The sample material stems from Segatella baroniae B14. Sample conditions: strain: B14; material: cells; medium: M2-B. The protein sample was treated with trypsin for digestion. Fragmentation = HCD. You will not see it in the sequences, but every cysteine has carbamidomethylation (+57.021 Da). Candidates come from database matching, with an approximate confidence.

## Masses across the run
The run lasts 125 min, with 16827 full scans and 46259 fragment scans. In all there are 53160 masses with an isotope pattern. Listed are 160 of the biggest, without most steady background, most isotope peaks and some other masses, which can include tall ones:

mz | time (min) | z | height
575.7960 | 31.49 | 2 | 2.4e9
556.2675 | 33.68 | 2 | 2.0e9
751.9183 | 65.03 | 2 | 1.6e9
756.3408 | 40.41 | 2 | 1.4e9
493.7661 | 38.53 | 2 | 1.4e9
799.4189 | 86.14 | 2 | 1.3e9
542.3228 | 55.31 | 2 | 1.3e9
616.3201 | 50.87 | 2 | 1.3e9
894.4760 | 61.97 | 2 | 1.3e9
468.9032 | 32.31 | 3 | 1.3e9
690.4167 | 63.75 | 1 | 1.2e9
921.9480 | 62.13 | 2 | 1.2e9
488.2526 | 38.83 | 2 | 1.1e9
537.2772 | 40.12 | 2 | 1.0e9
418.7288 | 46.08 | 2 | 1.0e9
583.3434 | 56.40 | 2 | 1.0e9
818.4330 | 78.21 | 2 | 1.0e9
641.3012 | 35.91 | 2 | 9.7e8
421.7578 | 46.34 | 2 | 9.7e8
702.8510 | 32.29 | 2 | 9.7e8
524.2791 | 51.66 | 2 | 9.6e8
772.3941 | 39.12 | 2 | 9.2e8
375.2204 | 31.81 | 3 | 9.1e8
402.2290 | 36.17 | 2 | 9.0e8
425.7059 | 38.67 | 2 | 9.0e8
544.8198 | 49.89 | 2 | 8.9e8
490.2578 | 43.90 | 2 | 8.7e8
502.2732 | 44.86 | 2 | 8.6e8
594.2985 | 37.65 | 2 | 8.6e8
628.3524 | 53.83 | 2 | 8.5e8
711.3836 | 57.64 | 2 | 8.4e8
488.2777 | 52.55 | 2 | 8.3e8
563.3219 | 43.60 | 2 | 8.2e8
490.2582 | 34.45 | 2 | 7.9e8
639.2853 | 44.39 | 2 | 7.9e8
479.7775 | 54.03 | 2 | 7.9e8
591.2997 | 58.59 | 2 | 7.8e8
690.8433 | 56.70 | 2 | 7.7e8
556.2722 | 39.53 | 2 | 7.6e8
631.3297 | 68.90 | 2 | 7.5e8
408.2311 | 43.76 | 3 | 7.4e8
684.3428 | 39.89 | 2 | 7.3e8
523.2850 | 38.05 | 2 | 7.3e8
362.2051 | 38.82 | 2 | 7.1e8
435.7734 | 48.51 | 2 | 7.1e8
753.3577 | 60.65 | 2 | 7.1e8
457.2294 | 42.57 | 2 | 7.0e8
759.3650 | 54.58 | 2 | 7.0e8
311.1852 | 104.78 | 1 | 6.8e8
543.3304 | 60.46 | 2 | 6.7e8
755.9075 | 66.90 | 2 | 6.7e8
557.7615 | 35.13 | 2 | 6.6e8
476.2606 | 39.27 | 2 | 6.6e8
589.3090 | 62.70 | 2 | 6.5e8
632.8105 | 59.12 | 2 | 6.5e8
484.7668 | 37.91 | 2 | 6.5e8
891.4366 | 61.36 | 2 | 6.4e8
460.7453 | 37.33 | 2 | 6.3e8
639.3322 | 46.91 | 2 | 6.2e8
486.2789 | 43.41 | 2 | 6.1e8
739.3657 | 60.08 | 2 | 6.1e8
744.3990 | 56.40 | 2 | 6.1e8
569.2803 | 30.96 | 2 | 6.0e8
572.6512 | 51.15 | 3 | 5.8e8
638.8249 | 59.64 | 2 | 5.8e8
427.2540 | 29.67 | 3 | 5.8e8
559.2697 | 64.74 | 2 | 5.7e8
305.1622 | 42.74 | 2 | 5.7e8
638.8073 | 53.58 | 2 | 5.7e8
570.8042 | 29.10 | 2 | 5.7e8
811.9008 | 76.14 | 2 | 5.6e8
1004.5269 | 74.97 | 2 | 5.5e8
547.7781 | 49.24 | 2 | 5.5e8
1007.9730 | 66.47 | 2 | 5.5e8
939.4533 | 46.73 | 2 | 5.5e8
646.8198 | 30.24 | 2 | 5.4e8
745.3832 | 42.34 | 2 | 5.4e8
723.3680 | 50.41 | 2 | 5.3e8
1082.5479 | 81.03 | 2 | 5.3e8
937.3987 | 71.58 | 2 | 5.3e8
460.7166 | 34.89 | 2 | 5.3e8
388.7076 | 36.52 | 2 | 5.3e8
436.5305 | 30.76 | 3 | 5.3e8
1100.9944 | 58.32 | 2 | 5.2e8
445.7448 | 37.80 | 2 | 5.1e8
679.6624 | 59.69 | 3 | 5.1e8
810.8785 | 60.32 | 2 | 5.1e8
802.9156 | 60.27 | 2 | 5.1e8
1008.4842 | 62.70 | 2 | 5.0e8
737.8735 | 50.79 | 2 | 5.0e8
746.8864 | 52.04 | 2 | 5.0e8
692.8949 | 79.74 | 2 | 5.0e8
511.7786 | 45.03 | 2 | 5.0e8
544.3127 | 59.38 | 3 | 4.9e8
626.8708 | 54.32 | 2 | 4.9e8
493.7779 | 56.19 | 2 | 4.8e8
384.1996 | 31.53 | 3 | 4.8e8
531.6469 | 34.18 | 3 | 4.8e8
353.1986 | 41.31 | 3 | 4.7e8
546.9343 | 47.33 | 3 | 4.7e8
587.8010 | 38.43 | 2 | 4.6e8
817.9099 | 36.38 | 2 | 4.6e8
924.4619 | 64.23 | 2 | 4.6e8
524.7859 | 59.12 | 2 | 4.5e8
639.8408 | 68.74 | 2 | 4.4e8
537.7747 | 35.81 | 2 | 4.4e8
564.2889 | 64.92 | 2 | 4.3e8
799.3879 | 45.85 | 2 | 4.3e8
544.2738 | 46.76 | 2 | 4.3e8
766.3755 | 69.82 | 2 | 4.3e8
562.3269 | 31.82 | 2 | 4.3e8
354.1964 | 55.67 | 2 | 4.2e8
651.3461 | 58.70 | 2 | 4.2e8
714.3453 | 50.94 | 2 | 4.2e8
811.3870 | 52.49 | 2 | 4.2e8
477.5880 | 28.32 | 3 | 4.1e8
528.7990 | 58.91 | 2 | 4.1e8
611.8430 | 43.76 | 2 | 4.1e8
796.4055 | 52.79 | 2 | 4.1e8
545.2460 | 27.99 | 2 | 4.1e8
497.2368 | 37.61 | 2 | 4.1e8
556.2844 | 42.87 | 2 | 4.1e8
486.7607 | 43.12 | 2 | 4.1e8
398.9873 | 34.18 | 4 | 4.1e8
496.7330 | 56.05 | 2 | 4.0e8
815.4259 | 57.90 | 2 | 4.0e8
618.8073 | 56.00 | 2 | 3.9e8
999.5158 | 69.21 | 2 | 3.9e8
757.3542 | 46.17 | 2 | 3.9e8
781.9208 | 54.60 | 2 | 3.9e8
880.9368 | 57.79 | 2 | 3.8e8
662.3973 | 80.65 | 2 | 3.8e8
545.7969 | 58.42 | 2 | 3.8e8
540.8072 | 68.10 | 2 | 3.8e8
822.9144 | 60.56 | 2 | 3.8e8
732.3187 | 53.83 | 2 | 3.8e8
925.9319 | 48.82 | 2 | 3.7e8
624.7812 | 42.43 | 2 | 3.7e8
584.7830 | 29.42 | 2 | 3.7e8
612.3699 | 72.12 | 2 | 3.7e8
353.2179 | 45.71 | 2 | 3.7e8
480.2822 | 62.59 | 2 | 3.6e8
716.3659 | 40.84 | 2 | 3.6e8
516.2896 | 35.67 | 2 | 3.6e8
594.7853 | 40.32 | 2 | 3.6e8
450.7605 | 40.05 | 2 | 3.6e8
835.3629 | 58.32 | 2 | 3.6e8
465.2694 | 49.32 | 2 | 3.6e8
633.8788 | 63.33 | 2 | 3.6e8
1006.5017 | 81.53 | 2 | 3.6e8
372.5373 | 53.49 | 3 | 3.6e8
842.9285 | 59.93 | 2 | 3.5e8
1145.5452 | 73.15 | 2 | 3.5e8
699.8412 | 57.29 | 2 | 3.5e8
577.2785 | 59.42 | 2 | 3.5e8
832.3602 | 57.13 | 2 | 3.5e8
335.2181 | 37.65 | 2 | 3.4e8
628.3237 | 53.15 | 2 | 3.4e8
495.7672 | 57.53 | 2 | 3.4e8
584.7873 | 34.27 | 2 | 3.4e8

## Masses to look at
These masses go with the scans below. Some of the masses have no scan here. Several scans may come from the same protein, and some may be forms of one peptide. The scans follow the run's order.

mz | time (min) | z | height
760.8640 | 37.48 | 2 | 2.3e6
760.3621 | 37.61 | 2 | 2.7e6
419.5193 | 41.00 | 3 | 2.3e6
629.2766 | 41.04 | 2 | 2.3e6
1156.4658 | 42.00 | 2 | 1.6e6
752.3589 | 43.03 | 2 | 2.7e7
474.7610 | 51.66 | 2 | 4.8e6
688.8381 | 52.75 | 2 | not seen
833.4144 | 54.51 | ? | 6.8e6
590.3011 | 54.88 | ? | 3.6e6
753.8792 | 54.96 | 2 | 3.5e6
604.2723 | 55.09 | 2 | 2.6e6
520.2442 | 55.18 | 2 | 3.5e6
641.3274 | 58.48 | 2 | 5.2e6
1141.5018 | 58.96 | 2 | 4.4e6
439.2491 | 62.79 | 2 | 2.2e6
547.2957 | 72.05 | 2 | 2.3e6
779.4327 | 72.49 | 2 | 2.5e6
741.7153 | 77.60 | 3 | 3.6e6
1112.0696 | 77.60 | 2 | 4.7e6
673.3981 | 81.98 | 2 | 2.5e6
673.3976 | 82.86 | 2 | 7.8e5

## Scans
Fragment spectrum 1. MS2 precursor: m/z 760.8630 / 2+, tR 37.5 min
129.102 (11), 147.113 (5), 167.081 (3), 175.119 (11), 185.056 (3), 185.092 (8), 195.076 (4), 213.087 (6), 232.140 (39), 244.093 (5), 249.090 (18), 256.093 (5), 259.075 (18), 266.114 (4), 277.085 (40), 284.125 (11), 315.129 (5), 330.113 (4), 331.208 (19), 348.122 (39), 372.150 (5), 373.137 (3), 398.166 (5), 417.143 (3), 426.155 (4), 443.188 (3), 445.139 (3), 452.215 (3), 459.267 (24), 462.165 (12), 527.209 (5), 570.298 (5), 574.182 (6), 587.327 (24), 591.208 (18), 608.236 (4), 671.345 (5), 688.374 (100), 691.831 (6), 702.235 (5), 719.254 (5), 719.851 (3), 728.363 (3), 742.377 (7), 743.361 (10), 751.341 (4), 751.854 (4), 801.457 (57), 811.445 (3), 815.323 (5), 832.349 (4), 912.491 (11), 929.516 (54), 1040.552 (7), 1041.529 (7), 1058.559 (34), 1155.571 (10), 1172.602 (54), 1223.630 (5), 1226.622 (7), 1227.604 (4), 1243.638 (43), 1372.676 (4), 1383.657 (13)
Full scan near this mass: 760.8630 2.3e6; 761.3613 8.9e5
Peptide: M[+15.9949]EANEQITQQVGR as its M+1 isotope
Certainty: 99%
Alternative assignments: none close
Source protein: Uncharacterized protein (PBR_0144, D8DXV9, Segatella baroniae)
Fragment ions: 175.12 (y1); 232.14 (y2); 331.21 (y3); 459.27 (y4); 587.33 (y5); 688.37 (y6); 801.46 (y7); 929.52 (y8); 1058.56 (y9); 1172.60 (y10); 1243.64 (y11); 1372.68 (y12); 277.09 (b2); 348.12 (b3); 462.17 (b4); 591.21 (b5); 832.35 (b7); 570.30 (y5-NH3); 671.35 (y6-NH3); 912.49 (y8-NH3); 1040.55 (y9-H2O); 1041.53 (y9-NH3); 1155.57 (y10-NH3); 1226.62 (y11-NH3); 213.09 (b2-CH4SO); 259.08 (b2-H2O); 284.13 (b3-CH4SO); 330.11 (b3-H2O); 398.17 (b4-CH4SO); 445.14 (b4-NH3); 527.21 (b5-CH4SO); 574.18 (b5-NH3); 702.24 (b6-NH3); 815.32 (b7-NH3); 249.09 (a2); 728.36 (precursor-CH4SO++); 751.85 (precursor-NH3++); 244.09 (internal NE); 315.13 (internal EAN); 372.15 (internal NEQ); 443.19 (internal ANEQ)

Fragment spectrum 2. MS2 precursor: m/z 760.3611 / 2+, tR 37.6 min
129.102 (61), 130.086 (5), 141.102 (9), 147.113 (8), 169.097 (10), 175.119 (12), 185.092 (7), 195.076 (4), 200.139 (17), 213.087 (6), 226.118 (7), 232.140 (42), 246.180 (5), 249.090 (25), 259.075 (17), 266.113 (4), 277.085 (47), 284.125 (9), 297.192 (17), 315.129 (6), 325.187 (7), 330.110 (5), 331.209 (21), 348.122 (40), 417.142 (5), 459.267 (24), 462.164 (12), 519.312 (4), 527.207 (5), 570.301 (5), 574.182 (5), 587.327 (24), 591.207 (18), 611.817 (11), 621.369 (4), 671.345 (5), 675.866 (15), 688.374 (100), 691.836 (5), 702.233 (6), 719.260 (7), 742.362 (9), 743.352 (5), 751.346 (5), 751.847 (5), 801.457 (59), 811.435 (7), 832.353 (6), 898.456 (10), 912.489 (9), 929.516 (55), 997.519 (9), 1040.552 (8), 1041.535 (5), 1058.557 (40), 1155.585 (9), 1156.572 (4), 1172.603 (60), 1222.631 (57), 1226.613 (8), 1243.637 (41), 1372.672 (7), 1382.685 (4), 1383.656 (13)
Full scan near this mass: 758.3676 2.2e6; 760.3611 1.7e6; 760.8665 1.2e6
Peptide: M[+15.9949]EANEQITQQVGR
Certainty: 99%
Alternative assignments: none close
Source protein: Uncharacterized protein (PBR_0144, D8DXV9, Segatella baroniae)
Fragment ions: 175.12 (y1); 232.14 (y2); 331.21 (y3); 459.27 (y4); 587.33 (y5); 688.37 (y6); 801.46 (y7); 929.52 (y8); 1058.56 (y9); 1172.60 (y10); 1243.64 (y11); 1372.67 (y12); 277.09 (b2); 348.12 (b3); 462.16 (b4); 591.21 (b5); 719.26 (b6); 832.35 (b7); 570.30 (y5-NH3); 671.35 (y6-NH3); 912.49 (y8-NH3); 1040.55 (y9-H2O); 1041.54 (y9-NH3); 1155.59 (y10-NH3); 1226.61 (y11-NH3); 213.09 (b2-CH4SO); 259.08 (b2-H2O); 284.13 (b3-CH4SO); 330.11 (b3-H2O); 527.21 (b5-CH4SO); 574.18 (b5-NH3); 702.23 (b6-NH3); 249.09 (a2); 751.85 (precursor-NH3++); 315.13 (internal EAN)

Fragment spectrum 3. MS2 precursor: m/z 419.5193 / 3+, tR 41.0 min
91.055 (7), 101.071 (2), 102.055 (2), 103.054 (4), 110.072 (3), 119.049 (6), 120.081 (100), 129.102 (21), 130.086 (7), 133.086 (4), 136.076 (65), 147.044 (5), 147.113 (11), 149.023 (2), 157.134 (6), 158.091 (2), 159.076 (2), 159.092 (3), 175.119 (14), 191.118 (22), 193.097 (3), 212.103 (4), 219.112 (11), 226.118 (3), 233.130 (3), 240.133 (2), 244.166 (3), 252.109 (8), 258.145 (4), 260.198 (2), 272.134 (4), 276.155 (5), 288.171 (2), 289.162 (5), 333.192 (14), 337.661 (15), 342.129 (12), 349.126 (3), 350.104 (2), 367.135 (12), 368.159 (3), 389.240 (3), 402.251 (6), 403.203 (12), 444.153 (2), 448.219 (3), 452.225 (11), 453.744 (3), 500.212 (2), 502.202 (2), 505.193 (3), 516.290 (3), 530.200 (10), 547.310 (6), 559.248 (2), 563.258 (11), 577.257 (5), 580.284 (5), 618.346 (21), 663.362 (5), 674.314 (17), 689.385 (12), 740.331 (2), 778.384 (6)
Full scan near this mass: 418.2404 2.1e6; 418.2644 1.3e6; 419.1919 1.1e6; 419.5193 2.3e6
Peptide: NHDYFQYNR
Certainty: 99%
Alternative assignments: none close
Source protein: CarboxypepD_reg-like domain-containing protein (PBR_2857, D8DTA4, Segatella baroniae)
Fragment ions: 175.12 (y1); 289.16 (y2); 452.23 (y3); 580.28 (y4); 252.11 (b2); 367.14 (b3); 530.20 (b4); 158.09 (y1-NH3); 272.13 (y2-NH3); 563.26 (y4-NH3); 349.13 (b3-H2O); 502.20 (a4); 101.07 (imm Q); 110.07 (imm H); 120.08 (imm F); 136.08 (imm Y)
Looks chimeric with: FAASALEK, charge 2, m/z 418.73; its peaks: 147.11 (y1); 219.11 (b2); 276.16 (y2); 389.24 (y3); 448.22 (b5); 547.31 (y5); 618.35 (y6); 689.39 (y7)

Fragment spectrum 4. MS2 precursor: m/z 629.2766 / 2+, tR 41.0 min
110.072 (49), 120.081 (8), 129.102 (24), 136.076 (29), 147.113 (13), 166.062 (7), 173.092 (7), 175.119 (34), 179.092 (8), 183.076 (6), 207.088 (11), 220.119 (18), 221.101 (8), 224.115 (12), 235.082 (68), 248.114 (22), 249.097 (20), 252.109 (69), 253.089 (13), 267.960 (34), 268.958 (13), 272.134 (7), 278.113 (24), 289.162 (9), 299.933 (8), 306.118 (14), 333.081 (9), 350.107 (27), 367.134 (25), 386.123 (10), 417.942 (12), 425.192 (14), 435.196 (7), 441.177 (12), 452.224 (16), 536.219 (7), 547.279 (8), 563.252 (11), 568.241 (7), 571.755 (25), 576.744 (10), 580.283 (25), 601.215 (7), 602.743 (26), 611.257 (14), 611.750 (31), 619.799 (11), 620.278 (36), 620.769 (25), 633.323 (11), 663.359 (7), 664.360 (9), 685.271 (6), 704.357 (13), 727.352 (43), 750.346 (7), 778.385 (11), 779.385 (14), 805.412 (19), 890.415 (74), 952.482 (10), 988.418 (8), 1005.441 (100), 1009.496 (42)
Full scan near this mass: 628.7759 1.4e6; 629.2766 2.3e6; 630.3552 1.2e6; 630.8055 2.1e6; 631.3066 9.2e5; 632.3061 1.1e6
Peptide: NHDYFQYNR as its M+1 isotope
Certainty: 99%
Alternative assignments: none close
Source protein: CarboxypepD_reg-like domain-containing protein (PBR_2857, D8DTA4, Segatella baroniae)
Fragment ions: 175.12 (y1); 289.16 (y2); 452.22 (y3); 580.28 (y4); 727.35 (y5); 890.42 (y6); 1005.44 (y7); 571.76 (y8++); 252.11 (b2); 367.13 (b3); 272.13 (y2-NH3); 435.20 (y3-NH3); 563.25 (y4-NH3); 988.42 (y7-NH3); 235.08 (b2-NH3); 350.11 (b3-NH3); 224.12 (a2); 278.11 (internal YN); 110.07 (imm H); 120.08 (imm F); 136.08 (imm Y)

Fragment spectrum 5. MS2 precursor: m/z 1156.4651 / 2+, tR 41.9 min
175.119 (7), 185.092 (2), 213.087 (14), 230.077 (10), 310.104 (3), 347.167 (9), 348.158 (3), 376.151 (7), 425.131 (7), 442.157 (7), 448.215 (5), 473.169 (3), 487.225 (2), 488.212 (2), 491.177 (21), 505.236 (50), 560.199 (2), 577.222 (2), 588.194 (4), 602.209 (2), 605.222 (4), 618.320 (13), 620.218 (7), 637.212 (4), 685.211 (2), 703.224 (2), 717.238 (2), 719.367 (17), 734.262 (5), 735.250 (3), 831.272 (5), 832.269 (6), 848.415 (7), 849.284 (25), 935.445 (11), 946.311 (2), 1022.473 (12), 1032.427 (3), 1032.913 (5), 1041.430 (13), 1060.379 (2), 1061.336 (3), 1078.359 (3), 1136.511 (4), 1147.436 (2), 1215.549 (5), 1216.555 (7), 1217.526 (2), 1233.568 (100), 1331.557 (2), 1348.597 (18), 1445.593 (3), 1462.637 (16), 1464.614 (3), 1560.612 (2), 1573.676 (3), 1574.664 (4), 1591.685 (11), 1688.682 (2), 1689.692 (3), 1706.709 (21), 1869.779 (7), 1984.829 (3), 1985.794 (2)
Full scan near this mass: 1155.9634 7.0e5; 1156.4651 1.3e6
Peptide: not identified

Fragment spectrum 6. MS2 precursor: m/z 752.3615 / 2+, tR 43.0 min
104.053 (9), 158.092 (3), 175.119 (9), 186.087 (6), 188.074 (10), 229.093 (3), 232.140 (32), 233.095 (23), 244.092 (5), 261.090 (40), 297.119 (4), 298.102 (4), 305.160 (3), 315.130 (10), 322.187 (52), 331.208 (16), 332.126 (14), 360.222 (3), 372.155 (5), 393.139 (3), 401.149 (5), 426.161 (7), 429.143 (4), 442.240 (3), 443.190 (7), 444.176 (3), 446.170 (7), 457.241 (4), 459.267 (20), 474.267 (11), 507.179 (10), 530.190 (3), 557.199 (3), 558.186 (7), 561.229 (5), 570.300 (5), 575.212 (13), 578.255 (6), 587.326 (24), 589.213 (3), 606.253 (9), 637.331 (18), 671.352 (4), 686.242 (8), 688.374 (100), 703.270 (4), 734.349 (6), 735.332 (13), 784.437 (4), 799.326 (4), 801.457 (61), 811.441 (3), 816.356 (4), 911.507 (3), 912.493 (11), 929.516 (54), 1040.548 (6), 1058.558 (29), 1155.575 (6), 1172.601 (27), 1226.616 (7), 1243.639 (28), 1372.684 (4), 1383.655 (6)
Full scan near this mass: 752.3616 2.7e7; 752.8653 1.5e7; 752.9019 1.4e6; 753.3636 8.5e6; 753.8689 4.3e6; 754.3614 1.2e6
Against scan 2, the neutral mass is about 16.00 Da lighter. Shared peaks include that scan's y5, y6, y7, y8, y9, y10, y11 and y12. Shifted by that mass: that scan's b2 to 261.09, b3 to 332.13, b4 to 446.17, b5 to 575.21, b6 to 703.27.
Peptide: MEANEQITQQVGR
Certainty: 99%
Alternative assignments: none close
Source protein: Uncharacterized protein (PBR_0144, D8DXV9, Segatella baroniae)
Fragment ions: 175.12 (y1); 232.14 (y2); 331.21 (y3); 459.27 (y4); 587.33 (y5); 688.37 (y6); 801.46 (y7); 929.52 (y8); 1058.56 (y9); 1172.60 (y10); 1243.64 (y11); 1372.68 (y12); 261.09 (b2); 332.13 (b3); 446.17 (b4); 575.21 (b5); 703.27 (b6); 816.36 (b7); 158.09 (y1-NH3); 442.24 (y4-NH3); 570.30 (y5-NH3); 671.35 (y6-NH3); 784.44 (y7-NH3); 911.51 (y8-H2O); 912.49 (y8-NH3); 1040.55 (y9-H2O); 1155.58 (y10-NH3); 1226.62 (y11-NH3); 429.14 (b4-NH3); 557.20 (b5-H2O); 558.19 (b5-NH3); 686.24 (b6-NH3); 799.33 (b7-NH3); 233.10 (a2); 186.09 (internal AN); 244.09 (internal NE); 297.12 (internal EAN-H2O); 315.13 (internal EAN); 443.19 (internal ANEQ); 457.24 (internal TQQV); 104.05 (imm M)

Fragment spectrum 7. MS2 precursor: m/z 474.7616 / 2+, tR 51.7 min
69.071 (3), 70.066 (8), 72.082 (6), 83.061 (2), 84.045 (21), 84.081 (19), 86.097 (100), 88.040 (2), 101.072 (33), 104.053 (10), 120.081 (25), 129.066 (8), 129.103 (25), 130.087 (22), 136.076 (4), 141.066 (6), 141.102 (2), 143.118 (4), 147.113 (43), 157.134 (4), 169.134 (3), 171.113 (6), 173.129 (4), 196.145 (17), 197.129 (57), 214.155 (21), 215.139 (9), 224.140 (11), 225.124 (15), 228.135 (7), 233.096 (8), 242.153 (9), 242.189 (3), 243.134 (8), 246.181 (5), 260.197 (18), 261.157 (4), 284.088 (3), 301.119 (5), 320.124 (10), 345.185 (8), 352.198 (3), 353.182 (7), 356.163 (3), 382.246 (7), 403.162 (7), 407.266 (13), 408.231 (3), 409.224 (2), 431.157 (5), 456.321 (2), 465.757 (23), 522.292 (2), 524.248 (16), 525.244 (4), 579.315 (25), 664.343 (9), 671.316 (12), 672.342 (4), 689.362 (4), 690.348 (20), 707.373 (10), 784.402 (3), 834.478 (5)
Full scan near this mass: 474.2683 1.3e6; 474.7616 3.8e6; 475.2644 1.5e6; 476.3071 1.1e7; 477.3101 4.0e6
Peptide: QLQGDFLK
Certainty: 99%
Alternative assignments: none close
Source protein: CarboxypepD_reg-like domain-containing protein (PBR_2857, D8DTA4, Segatella baroniae)
Fragment ions: 147.11 (y1); 260.20 (y2); 407.27 (y3); 522.29 (y4); 579.32 (y5); 707.37 (y6); 242.15 (b2); 129.10 (y1-H2O); 130.09 (y1-NH3); 242.19 (y2-H2O); 689.36 (y6-H2O); 690.35 (y6-NH3); 345.19 (y6-H2O++); 224.14 (b2-H2O); 225.12 (b2-NH3); 352.20 (b3-H2O); 353.18 (b3-NH3); 409.22 (b4-H2O); 524.25 (b5-H2O); 671.32 (b6-H2O); 784.40 (b7-H2O); 101.07 (a1); 214.16 (a2); 465.76 (precursor-H2O++); 320.12 (internal GDF); 84.05 (imm Q-NH3); 84.08 (imm K-NH3); 86.10 (imm L/I); 88.04 (imm D); 120.08 (imm F)

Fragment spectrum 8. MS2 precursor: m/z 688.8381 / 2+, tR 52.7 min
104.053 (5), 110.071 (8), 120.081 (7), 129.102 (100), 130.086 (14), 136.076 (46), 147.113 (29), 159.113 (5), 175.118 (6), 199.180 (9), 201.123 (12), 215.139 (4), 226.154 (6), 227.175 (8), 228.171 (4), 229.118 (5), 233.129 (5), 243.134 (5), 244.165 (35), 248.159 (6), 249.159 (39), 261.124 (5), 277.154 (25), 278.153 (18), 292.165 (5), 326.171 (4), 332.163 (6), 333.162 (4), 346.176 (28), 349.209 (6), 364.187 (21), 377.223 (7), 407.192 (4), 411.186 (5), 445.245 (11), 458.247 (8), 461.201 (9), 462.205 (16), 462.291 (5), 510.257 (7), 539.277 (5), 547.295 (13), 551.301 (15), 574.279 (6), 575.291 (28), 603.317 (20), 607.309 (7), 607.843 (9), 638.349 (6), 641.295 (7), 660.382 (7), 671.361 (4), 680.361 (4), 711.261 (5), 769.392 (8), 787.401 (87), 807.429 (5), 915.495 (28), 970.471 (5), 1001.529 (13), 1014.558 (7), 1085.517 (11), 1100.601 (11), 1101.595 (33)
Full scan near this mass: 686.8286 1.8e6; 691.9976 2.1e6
Peptide: YKDYSFDTIPK
Certainty: 90%
Alternative assignments: none close
Source protein: CarboxypepD_reg-like domain-containing protein (PBR_2857, D8DTA4, Segatella baroniae)
Fragment ions: 147.11 (y1); 244.17 (y2); 807.43 (y7); 1085.52 (y9); 607.31 (y10++); 292.17 (b2); 407.19 (b3); 129.10 (y1-H2O); 130.09 (y1-NH3); 226.15 (y2-H2O); 120.08 (imm F); 136.08 (imm Y)

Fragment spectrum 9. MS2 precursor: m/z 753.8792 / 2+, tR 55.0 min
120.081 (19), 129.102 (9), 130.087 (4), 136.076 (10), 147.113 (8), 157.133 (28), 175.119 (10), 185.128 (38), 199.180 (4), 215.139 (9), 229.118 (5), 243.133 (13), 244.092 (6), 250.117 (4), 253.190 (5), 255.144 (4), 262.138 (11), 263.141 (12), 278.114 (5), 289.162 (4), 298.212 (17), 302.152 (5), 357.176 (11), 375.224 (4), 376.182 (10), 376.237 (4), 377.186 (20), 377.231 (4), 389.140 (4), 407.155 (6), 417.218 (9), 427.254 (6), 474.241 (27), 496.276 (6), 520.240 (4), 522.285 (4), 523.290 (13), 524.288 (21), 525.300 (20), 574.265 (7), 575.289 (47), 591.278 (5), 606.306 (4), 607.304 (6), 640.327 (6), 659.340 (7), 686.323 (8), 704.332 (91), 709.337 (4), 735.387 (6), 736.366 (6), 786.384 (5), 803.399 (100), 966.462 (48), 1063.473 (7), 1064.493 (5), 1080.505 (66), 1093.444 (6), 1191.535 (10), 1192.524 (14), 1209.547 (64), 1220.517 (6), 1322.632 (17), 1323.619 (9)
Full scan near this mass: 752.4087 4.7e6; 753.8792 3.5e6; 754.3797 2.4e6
Peptide: ALIENYVETGGANR
Certainty: 99%
Alternative assignments: none close
Source protein: CarboxypepD_reg-like domain-containing protein (PBR_2857, D8DTA4, Segatella baroniae)
Fragment ions: 175.12 (y1); 289.16 (y2); 417.22 (y4); 474.24 (y5); 575.29 (y6); 704.33 (y7); 803.40 (y8); 966.46 (y9); 1080.51 (y10); 1209.55 (y11); 1322.63 (y12); 185.13 (b2); 298.21 (b3); 427.25 (b4); 686.32 (y7-H2O); 1063.47 (y10-NH3); 1191.54 (y11-H2O); 1192.52 (y11-NH3); 523.29 (b5-H2O); 157.13 (a2); 215.14 (internal IE-CO); 229.12 (internal VE); 243.13 (internal IE); 244.09 (internal EN); 250.12 (internal NY-CO); 278.11 (internal NY); 357.18 (internal IEN); 407.16 (internal ENY); 520.24 (internal IENY); 136.08 (imm Y)

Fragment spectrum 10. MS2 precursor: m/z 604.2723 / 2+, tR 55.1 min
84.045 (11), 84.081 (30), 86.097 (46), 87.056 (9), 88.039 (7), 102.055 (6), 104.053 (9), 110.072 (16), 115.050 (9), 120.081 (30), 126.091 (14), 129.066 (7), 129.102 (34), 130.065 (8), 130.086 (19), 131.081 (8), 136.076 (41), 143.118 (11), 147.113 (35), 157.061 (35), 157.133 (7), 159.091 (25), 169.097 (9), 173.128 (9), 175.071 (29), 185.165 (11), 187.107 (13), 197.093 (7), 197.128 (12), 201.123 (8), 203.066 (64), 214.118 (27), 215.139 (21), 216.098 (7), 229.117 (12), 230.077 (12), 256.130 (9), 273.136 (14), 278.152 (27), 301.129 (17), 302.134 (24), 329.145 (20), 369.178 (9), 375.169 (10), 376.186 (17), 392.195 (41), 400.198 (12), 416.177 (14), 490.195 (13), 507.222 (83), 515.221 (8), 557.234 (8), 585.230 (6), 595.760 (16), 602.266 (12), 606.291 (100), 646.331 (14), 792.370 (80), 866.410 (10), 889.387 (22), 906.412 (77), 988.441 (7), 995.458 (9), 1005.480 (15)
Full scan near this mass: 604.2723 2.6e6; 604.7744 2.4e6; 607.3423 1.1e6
Peptide: SDVNWVDNMK
Certainty: 99%
Alternative assignments: none close
Source protein: CarboxypepD_reg-like domain-containing protein (PBR_2857, D8DTA4, Segatella baroniae)
Fragment ions: 147.11 (y1); 278.15 (y2); 392.20 (y3); 507.22 (y4); 606.29 (y5); 792.37 (y6); 906.41 (y7); 1005.48 (y8); 203.07 (b2); 302.13 (b3); 416.18 (b4); 129.10 (y1-H2O); 130.09 (y1-NH3); 375.17 (y3-NH3); 490.20 (y4-NH3); 889.39 (y7-NH3); 585.23 (b5-NH3); 175.07 (a2); 595.76 (precursor-NH3++); 214.12 (internal VN); 230.08 (internal DN); 273.14 (internal NW-CO); 301.13 (internal NW); 329.15 (internal DVN); 400.20 (internal VNW); 515.22 (internal DVNW); 84.08 (imm K-NH3); 87.06 (imm N); 88.04 (imm D); 104.05 (imm M); 159.09 (imm W)

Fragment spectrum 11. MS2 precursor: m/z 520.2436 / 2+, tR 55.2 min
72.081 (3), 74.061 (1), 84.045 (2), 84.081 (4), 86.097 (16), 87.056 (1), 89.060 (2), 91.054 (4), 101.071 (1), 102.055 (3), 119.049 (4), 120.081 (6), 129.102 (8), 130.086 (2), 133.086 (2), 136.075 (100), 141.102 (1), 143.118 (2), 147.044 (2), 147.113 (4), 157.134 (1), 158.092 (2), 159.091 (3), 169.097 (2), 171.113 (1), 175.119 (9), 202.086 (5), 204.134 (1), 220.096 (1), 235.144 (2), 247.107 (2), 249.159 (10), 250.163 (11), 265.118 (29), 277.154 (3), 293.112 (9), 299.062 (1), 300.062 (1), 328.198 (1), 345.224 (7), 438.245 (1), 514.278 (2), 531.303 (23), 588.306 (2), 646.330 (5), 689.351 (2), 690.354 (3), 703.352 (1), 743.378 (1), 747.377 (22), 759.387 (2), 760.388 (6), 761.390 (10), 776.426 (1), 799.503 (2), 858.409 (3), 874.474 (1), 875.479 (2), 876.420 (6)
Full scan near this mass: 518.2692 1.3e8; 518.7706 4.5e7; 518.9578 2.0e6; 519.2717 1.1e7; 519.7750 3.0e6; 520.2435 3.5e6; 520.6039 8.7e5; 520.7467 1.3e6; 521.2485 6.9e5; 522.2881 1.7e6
Peptide: YETDWGLR
Certainty: 99%
Alternative assignments: none close
Source protein: CarboxypepD_reg-like domain-containing protein (PBR_2857, D8DTA4, Segatella baroniae)
Fragment ions: 175.12 (y1); 345.22 (y3); 531.30 (y4); 646.33 (y5); 747.38 (y6); 876.42 (y7); 293.11 (b2); 158.09 (y1-NH3); 328.20 (y3-NH3); 514.28 (y4-NH3); 858.41 (y7-H2O); 265.12 (a2); 143.12 (internal GL-CO); 171.11 (internal GL); 74.06 (imm T); 84.05 (imm E-H2O); 86.10 (imm L/I); 102.06 (imm E); 136.08 (imm Y); 159.09 (imm W)

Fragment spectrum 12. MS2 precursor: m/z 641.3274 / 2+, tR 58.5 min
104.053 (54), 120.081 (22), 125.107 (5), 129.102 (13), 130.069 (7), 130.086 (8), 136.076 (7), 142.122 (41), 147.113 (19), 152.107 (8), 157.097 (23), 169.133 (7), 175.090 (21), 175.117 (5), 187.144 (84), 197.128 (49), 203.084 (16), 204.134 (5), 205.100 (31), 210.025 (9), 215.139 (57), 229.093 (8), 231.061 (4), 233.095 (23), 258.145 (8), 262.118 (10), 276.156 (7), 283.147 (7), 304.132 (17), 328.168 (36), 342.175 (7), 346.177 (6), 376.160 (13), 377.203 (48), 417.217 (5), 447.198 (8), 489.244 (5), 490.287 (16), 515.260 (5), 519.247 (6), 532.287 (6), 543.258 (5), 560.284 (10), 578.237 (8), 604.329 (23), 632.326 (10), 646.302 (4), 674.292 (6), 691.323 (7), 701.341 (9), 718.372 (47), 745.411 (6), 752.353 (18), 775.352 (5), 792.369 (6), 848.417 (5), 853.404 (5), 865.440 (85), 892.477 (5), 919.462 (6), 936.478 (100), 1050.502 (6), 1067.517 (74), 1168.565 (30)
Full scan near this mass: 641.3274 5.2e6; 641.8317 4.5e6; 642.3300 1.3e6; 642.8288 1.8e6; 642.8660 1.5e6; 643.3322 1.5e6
Peptide: ITMAFNNITEK
Certainty: 99%
Alternative assignments: none close
Source protein: CarboxypepD_reg-like domain-containing protein (PBR_2857, D8DTA4, Segatella baroniae)
Fragment ions: 147.11 (y1); 276.16 (y2); 377.20 (y3); 490.29 (y4); 604.33 (y5); 718.37 (y6); 865.44 (y7); 936.48 (y8); 1067.52 (y9); 1168.57 (y10); 215.14 (b2); 346.18 (b3); 417.22 (b4); 792.37 (b7); 129.10 (y1-H2O); 130.09 (y1-NH3); 258.15 (y2-H2O); 701.34 (y6-NH3); 848.42 (y7-NH3); 197.13 (b2-H2O); 328.17 (b3-H2O); 187.14 (a2); 632.33 (precursor-H2O++); 175.09 (internal MA-CO); 203.08 (internal MA); 205.10 (internal TM-CO); 229.09 (internal NN); 233.10 (internal TM); 262.12 (internal FN); 304.13 (internal TMA); 342.18 (internal NNI); 376.16 (internal FNN); 447.20 (internal AFNN); 489.24 (internal FNNI); 104.05 (imm M); 120.08 (imm F)

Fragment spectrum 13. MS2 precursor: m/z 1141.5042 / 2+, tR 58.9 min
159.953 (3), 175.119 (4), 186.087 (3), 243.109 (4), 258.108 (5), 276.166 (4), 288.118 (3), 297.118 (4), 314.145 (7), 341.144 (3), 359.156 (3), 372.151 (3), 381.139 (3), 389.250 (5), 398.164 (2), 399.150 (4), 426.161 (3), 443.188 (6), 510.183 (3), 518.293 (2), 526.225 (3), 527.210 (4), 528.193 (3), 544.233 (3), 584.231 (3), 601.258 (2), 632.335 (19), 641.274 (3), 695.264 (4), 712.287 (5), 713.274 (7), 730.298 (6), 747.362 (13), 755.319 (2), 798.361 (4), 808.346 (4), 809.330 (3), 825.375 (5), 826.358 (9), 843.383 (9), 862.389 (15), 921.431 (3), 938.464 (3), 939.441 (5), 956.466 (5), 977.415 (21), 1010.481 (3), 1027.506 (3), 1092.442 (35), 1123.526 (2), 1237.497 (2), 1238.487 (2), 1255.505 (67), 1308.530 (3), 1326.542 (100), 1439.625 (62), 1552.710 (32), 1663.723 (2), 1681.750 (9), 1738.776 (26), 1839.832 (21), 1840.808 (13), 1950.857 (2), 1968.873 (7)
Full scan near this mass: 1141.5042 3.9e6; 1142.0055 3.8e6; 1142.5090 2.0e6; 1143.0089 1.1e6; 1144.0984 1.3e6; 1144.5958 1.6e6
Peptide: ANQETGELLAYDDDDNEITR
Certainty: 99%
Alternative assignments: none close
Source protein: Uncharacterized protein (PBR_0144, D8DXV9, Segatella baroniae)
Fragment ions: 175.12 (y1); 276.17 (y2); 389.25 (y3); 518.29 (y4); 632.34 (y5); 747.36 (y6); 862.39 (y7); 977.42 (y8); 1092.44 (y9); 1255.51 (y10); 1326.54 (y11); 1439.63 (y12); 1552.71 (y13); 1681.75 (y14); 1738.78 (y15); 1839.83 (y16); 1968.87 (y17); 186.09 (b2); 314.15 (b3); 443.19 (b4); 544.23 (b5); 601.26 (b6); 730.30 (b7); 843.38 (b8); 956.47 (b9); 1027.51 (b10); 1237.50 (y10-H2O); 1238.49 (y10-NH3); 1308.53 (y11-H2O); 1950.86 (y17-H2O); 297.12 (b3-NH3); 426.16 (b4-NH3); 526.23 (b5-H2O); 527.21 (b5-NH3); 584.23 (b6-NH3); 712.29 (b7-H2O); 713.27 (b7-NH3); 825.38 (b8-H2O); 826.36 (b8-NH3); 938.46 (b9-H2O); 939.44 (b9-NH3); 1010.48 (b10-NH3); 243.11 (internal NQ); 258.11 (internal QE); 288.12 (internal ETG); 341.14 (internal QET-H2O); 359.16 (internal QET); 372.15 (internal NQE)

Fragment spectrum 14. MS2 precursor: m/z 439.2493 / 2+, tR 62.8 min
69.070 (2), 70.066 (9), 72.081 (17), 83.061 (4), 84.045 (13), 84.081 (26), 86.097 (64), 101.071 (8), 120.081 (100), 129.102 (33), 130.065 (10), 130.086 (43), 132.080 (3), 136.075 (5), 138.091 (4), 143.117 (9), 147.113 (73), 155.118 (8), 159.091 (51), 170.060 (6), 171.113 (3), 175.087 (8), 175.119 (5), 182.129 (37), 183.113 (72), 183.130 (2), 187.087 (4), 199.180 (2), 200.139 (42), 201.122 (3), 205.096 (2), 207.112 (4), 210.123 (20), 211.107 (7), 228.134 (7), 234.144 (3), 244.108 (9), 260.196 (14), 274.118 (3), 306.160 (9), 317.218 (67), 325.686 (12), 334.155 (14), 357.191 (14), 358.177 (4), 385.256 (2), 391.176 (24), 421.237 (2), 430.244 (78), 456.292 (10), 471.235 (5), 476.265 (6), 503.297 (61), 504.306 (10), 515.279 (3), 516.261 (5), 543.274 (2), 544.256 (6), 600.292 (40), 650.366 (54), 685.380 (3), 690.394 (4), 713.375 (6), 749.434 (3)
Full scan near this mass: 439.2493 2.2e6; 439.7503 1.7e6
Peptide: QVFWGIK
Certainty: 99%
Alternative assignments: none close
Source protein: CarboxypepD_reg-like domain-containing protein (PBR_2857, D8DTA4, Segatella baroniae)
Fragment ions: 147.11 (y1); 260.20 (y2); 317.22 (y3); 503.30 (y4); 650.37 (y5); 325.69 (y5++); 749.43 (y6); 228.13 (b2); 129.10 (y1-H2O); 130.09 (y1-NH3); 210.12 (b2-H2O); 211.11 (b2-NH3); 357.19 (b3-H2O); 358.18 (b3-NH3); 543.27 (b4-H2O); 544.26 (b4-NH3); 600.29 (b5-H2O); 713.38 (b6-H2O); 101.07 (a1); 200.14 (a2); 430.24 (precursor-H2O++); 143.12 (internal GI-CO); 171.11 (internal GI); 244.11 (internal WG); 306.16 (internal FW-CO); 334.16 (internal FW); 391.18 (internal FWG); 72.08 (imm V); 84.05 (imm Q-NH3); 84.08 (imm K-NH3); 86.10 (imm L/I); 120.08 (imm F); 159.09 (imm W)

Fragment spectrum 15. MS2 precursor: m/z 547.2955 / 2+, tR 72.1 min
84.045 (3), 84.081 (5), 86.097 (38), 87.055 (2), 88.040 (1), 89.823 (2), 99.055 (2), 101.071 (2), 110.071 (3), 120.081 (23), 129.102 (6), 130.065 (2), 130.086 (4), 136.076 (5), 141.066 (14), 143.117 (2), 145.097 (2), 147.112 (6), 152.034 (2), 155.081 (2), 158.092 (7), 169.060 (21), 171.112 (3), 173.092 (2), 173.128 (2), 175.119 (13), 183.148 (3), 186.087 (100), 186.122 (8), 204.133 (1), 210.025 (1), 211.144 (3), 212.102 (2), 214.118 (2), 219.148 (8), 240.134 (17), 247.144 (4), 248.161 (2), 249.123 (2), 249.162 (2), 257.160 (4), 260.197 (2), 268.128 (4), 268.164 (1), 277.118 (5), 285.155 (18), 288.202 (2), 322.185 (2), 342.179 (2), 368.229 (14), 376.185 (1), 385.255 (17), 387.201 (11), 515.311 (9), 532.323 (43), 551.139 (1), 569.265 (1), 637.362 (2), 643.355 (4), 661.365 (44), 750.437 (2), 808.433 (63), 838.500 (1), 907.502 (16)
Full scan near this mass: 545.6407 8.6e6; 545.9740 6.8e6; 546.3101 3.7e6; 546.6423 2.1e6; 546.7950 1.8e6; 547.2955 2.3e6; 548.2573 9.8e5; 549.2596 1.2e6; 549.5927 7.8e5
Peptide: ANVFEFPLR as its M+1 isotope
Certainty: 99%
Alternative assignments: none close
Source protein: CarboxypepD_reg-like domain-containing protein (PBR_2857, D8DTA4, Segatella baroniae)
Fragment ions: 175.12 (y1); 288.20 (y2); 385.26 (y3); 532.32 (y4); 661.37 (y5); 808.43 (y6); 907.50 (y7); 186.09 (b2); 285.16 (b3); 368.23 (y3-NH3); 643.36 (y5-H2O); 169.06 (b2-NH3); 268.13 (b3-NH3); 158.09 (a2); 257.16 (a3); 183.15 (internal PL-CO); 186.12 (internal NV-CO); 211.14 (internal PL); 214.12 (internal NV); 219.15 (internal VF-CO); 247.14 (internal VF); 249.12 (internal FE-CO); 277.12 (internal FE); 376.19 (internal VFE); 84.05 (imm E-H2O); 86.10 (imm L/I); 87.06 (imm N); 120.08 (imm F)

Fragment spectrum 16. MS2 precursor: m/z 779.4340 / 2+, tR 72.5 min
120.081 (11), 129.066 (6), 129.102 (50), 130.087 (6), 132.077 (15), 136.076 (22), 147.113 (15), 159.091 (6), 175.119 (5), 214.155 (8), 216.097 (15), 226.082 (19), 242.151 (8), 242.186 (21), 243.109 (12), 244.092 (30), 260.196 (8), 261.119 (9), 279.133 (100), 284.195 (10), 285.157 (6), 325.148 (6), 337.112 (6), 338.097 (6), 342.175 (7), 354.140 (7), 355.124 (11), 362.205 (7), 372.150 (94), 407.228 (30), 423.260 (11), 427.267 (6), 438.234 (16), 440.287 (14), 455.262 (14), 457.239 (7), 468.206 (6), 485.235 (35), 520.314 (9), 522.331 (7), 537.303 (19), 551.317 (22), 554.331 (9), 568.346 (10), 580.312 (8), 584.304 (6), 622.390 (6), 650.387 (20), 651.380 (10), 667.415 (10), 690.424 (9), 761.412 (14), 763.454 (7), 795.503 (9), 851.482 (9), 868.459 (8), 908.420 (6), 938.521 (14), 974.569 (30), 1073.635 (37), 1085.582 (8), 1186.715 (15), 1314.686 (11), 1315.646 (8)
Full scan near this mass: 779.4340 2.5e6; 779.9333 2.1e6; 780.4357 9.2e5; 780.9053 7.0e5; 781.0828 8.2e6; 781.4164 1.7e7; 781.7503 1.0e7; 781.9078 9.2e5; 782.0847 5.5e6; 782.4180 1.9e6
Peptide: NEQIVGNLGILKPY
Certainty: 99%
Alternative assignments: none close
Source protein: Uncharacterized protein (PBR_0144, D8DXV9, Segatella baroniae)
Fragment ions: 279.13 (y2); 407.23 (y3); 520.31 (y4); 690.42 (y6); 974.57 (y9); 1073.64 (y10); 1186.72 (y11); 244.09 (b2); 372.15 (b3); 485.24 (b4); 584.30 (b5); 868.46 (b8); 226.08 (b2-H2O); 354.14 (b3-H2O); 355.12 (b3-NH3); 468.21 (b4-NH3); 216.10 (a2); 457.24 (a4); 214.16 (internal QI-CO); 242.15 (internal QI); 242.19 (internal LK); 284.20 (internal LGI); 285.16 (internal GNL); 342.18 (internal GNLG); 136.08 (imm Y)

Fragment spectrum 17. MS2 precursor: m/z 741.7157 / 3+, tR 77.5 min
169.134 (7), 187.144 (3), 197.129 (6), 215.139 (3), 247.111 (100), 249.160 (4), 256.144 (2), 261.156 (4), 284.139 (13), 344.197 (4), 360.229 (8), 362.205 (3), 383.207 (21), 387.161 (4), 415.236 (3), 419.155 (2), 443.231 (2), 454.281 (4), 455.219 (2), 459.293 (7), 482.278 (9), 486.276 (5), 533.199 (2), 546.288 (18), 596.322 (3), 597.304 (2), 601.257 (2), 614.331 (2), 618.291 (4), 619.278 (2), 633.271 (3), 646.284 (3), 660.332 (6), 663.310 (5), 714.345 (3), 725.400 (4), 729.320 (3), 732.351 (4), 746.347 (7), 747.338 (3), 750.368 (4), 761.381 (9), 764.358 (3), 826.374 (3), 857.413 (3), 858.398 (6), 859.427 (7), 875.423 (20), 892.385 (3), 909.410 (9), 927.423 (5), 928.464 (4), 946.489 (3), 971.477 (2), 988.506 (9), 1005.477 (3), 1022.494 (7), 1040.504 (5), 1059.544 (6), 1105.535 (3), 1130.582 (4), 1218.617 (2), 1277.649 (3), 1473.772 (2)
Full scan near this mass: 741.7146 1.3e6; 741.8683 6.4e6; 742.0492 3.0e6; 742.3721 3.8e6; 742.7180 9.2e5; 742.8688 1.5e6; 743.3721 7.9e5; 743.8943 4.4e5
Peptide: ITDSFSVPVFAAINTNPSSQK
Certainty: 99%
Alternative assignments: none close
Source protein: Putative lipoprotein (PBR_1465, D8DTI1, Segatella baroniae)
Fragment ions: 362.21 (y3); 546.29 (y5); 660.33 (y6); 761.38 (y7); 875.42 (y8); 988.51 (y9); 1059.54 (y10); 1130.58 (y11); 1277.65 (y12); 1473.77 (y14); 215.14 (b2); 750.37 (b7); 946.49 (b9); 344.20 (y3-H2O); 857.41 (y8-H2O); 858.40 (y8-NH3); 971.48 (y9-NH3); 197.13 (b2-H2O); 732.35 (b7-H2O); 187.14 (a2); 415.24 (internal PVFA); 486.28 (internal PVFAA)

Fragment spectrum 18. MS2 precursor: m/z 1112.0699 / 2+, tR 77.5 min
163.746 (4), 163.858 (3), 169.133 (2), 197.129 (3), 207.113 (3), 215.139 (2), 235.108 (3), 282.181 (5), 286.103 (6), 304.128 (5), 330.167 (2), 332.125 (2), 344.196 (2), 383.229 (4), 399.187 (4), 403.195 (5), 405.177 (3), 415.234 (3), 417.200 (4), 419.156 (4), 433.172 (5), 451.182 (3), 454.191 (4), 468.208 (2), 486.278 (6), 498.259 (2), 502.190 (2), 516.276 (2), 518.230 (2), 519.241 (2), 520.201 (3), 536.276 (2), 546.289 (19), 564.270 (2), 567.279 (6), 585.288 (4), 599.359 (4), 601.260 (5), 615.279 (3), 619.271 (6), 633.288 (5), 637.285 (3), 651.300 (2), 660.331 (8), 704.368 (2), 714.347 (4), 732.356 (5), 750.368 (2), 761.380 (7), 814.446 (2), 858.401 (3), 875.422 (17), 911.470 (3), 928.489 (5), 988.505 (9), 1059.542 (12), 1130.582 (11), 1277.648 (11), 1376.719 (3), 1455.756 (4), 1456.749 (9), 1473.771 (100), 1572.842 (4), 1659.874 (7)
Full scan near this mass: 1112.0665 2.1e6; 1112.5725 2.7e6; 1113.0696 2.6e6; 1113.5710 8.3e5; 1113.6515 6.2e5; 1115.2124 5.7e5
Same neutral mass as scan 17, in a different charge state and at about the same time. The peaks in common include that scan's y6, y7, y8, y9, y10, y11, y12 and y14.
Peptide: ITDSFSVPVFAAINTNPSSQK
Certainty: 99%
Alternative assignments: none close
Source protein: Putative lipoprotein (PBR_1465, D8DTI1, Segatella baroniae)
Fragment ions: 546.29 (y5); 660.33 (y6); 761.38 (y7); 875.42 (y8); 988.51 (y9); 1059.54 (y10); 1130.58 (y11); 1277.65 (y12); 1376.72 (y13); 1473.77 (y14); 1572.84 (y15); 1659.87 (y16); 215.14 (b2); 330.17 (b3); 417.20 (b4); 564.27 (b5); 651.30 (b6); 750.37 (b7); 344.20 (y3-H2O); 858.40 (y8-NH3); 1455.76 (y14-H2O); 1456.75 (y14-NH3); 197.13 (b2-H2O); 399.19 (b4-H2O); 633.29 (b6-H2O); 732.36 (b7-H2O); 536.28 (a5); 207.11 (internal SF-CO); 235.11 (internal SF); 383.23 (internal SVPV); 415.23 (internal PVFA); 451.18 (internal TDSF); 599.36 (internal PVFAAI)

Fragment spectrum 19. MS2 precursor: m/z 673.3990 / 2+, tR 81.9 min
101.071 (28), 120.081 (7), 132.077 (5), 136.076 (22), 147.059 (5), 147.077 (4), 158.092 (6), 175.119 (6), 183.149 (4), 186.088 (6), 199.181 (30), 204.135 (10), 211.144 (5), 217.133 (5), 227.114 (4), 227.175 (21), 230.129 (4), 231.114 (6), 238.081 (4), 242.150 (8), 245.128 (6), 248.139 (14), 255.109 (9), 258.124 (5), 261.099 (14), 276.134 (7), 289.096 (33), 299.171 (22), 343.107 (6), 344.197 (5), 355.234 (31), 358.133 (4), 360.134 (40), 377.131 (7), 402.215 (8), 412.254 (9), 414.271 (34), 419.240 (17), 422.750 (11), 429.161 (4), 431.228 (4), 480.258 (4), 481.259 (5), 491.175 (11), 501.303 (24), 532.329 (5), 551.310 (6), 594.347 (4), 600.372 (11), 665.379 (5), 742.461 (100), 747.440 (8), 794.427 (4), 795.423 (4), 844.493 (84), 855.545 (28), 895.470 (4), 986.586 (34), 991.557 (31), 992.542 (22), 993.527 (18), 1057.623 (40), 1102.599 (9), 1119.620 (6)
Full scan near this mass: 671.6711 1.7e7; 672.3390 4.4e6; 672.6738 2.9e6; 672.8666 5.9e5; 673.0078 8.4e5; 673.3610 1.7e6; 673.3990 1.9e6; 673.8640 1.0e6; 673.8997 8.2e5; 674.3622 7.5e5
Peptide: LLQFPFVSPIGK
Certainty: 99%
Alternative assignments: none close
Source protein: CarboxypepD_reg-like domain-containing protein (PBR_2857, D8DTA4, Segatella baroniae)
Fragment ions: 204.14 (y2); 414.27 (y4); 501.30 (y5); 600.37 (y6); 747.44 (y7); 844.49 (y8); 422.75 (y8++); 991.56 (y9); 1119.62 (y10); 227.18 (b2); 355.23 (b3); 1102.60 (y10-NH3); 551.31 (y10-H2O++); 199.18 (a2); 344.20 (internal PFV); 431.23 (internal PFVS); 101.07 (imm Q); 120.08 (imm F)

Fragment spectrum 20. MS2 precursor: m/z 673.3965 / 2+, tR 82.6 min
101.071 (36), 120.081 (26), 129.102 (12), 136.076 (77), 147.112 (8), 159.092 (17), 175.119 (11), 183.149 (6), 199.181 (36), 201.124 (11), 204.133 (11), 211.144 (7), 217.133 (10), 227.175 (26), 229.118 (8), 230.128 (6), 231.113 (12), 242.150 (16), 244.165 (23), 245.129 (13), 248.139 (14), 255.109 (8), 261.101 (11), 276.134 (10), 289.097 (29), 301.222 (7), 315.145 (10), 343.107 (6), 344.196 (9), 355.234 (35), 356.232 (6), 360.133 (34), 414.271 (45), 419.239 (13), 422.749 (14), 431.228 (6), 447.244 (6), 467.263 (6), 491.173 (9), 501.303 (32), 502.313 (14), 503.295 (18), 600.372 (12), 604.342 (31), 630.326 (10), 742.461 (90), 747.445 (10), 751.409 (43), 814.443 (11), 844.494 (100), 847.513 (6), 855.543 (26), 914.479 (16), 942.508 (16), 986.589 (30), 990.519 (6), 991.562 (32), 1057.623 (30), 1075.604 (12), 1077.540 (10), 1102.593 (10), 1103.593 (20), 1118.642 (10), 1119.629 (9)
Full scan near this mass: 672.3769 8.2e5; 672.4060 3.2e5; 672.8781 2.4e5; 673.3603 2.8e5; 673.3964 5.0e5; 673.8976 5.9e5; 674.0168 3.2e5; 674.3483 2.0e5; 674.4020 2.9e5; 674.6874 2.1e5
The same precursor as scan 19. The peaks in common include scan 19's y4, y5, y6, y7, y8, y8++, y9 and y10.
Peptide: LLQFPFVSPIGK
Certainty: 99%
Alternative assignments: none close
Source protein: CarboxypepD_reg-like domain-containing protein (PBR_2857, D8DTA4, Segatella baroniae)
Fragment ions: 147.11 (y1); 204.13 (y2); 414.27 (y4); 501.30 (y5); 600.37 (y6); 747.45 (y7); 844.49 (y8); 422.75 (y8++); 991.56 (y9); 1119.63 (y10); 227.18 (b2); 355.23 (b3); 129.10 (y1-H2O); 1102.59 (y10-NH3); 199.18 (a2); 344.20 (internal PFV); 431.23 (internal PFVS); 101.07 (imm Q); 120.08 (imm F)

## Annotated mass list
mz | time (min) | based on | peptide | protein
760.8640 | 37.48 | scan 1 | M[+15.9949]EANEQITQQVGR as its M+1 isotope | Uncharacterized protein (D8DXV9)
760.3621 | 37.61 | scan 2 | M[+15.9949]EANEQITQQVGR | Uncharacterized protein (D8DXV9)
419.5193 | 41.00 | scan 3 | NHDYFQYNR | CarboxypepD_reg-like domain-containing protein (D8DTA4)
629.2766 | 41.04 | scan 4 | NHDYFQYNR as its M+1 isotope | CarboxypepD_reg-like domain-containing protein (D8DTA4)
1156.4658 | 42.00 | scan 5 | unassigned | -
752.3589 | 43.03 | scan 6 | MEANEQITQQVGR | Uncharacterized protein (D8DXV9)
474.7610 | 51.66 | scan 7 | QLQGDFLK | CarboxypepD_reg-like domain-containing protein (D8DTA4)
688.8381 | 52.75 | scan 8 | YKDYSFDTIPK | CarboxypepD_reg-like domain-containing protein (D8DTA4)
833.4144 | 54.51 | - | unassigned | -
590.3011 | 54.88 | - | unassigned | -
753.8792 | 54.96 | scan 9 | ALIENYVETGGANR | CarboxypepD_reg-like domain-containing protein (D8DTA4)
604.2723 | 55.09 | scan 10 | SDVNWVDNMK | CarboxypepD_reg-like domain-containing protein (D8DTA4)
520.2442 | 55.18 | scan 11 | YETDWGLR | CarboxypepD_reg-like domain-containing protein (D8DTA4)
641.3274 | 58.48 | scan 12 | ITMAFNNITEK | CarboxypepD_reg-like domain-containing protein (D8DTA4)
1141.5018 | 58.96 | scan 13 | ANQETGELLAYDDDDNEITR | Uncharacterized protein (D8DXV9)
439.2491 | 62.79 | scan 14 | QVFWGIK | CarboxypepD_reg-like domain-containing protein (D8DTA4)
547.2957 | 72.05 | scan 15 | ANVFEFPLR as its M+1 isotope | CarboxypepD_reg-like domain-containing protein (D8DTA4)
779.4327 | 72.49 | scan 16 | NEQIVGNLGILKPY | Uncharacterized protein (D8DXV9)
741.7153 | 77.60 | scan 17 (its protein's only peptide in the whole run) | ITDSFSVPVFAAINTNPSSQK | Putative lipoprotein (D8DTI1) (rests on one peptide)
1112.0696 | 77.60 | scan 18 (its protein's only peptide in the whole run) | ITDSFSVPVFAAINTNPSSQK | Putative lipoprotein (D8DTI1) (rests on one peptide)
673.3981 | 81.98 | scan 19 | LLQFPFVSPIGK | CarboxypepD_reg-like domain-containing protein (D8DTA4)
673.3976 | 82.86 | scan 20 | LLQFPFVSPIGK | CarboxypepD_reg-like domain-containing protein (D8DTA4)

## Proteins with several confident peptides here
- Scans 1, 2, 6, 13 and 16: 3 peptides of Uncharacterized protein (PBR_0144, D8DXV9, Segatella baroniae). These scans cover residues 1-13, 38-57 and 86-99 of its 148 residues.
- Scans 3, 4, 7, 8, 9, 10, 11, 12, 14, 15, 19 and 20: 10 peptides of CarboxypepD_reg-like domain-containing protein (PBR_2857, D8DTA4, Segatella baroniae). These scans cover residues 144-152, 156-174, 256-267, 328-337, 378-388, 448-461, 528-536, 584-591 and 739-745 of its 851 residues.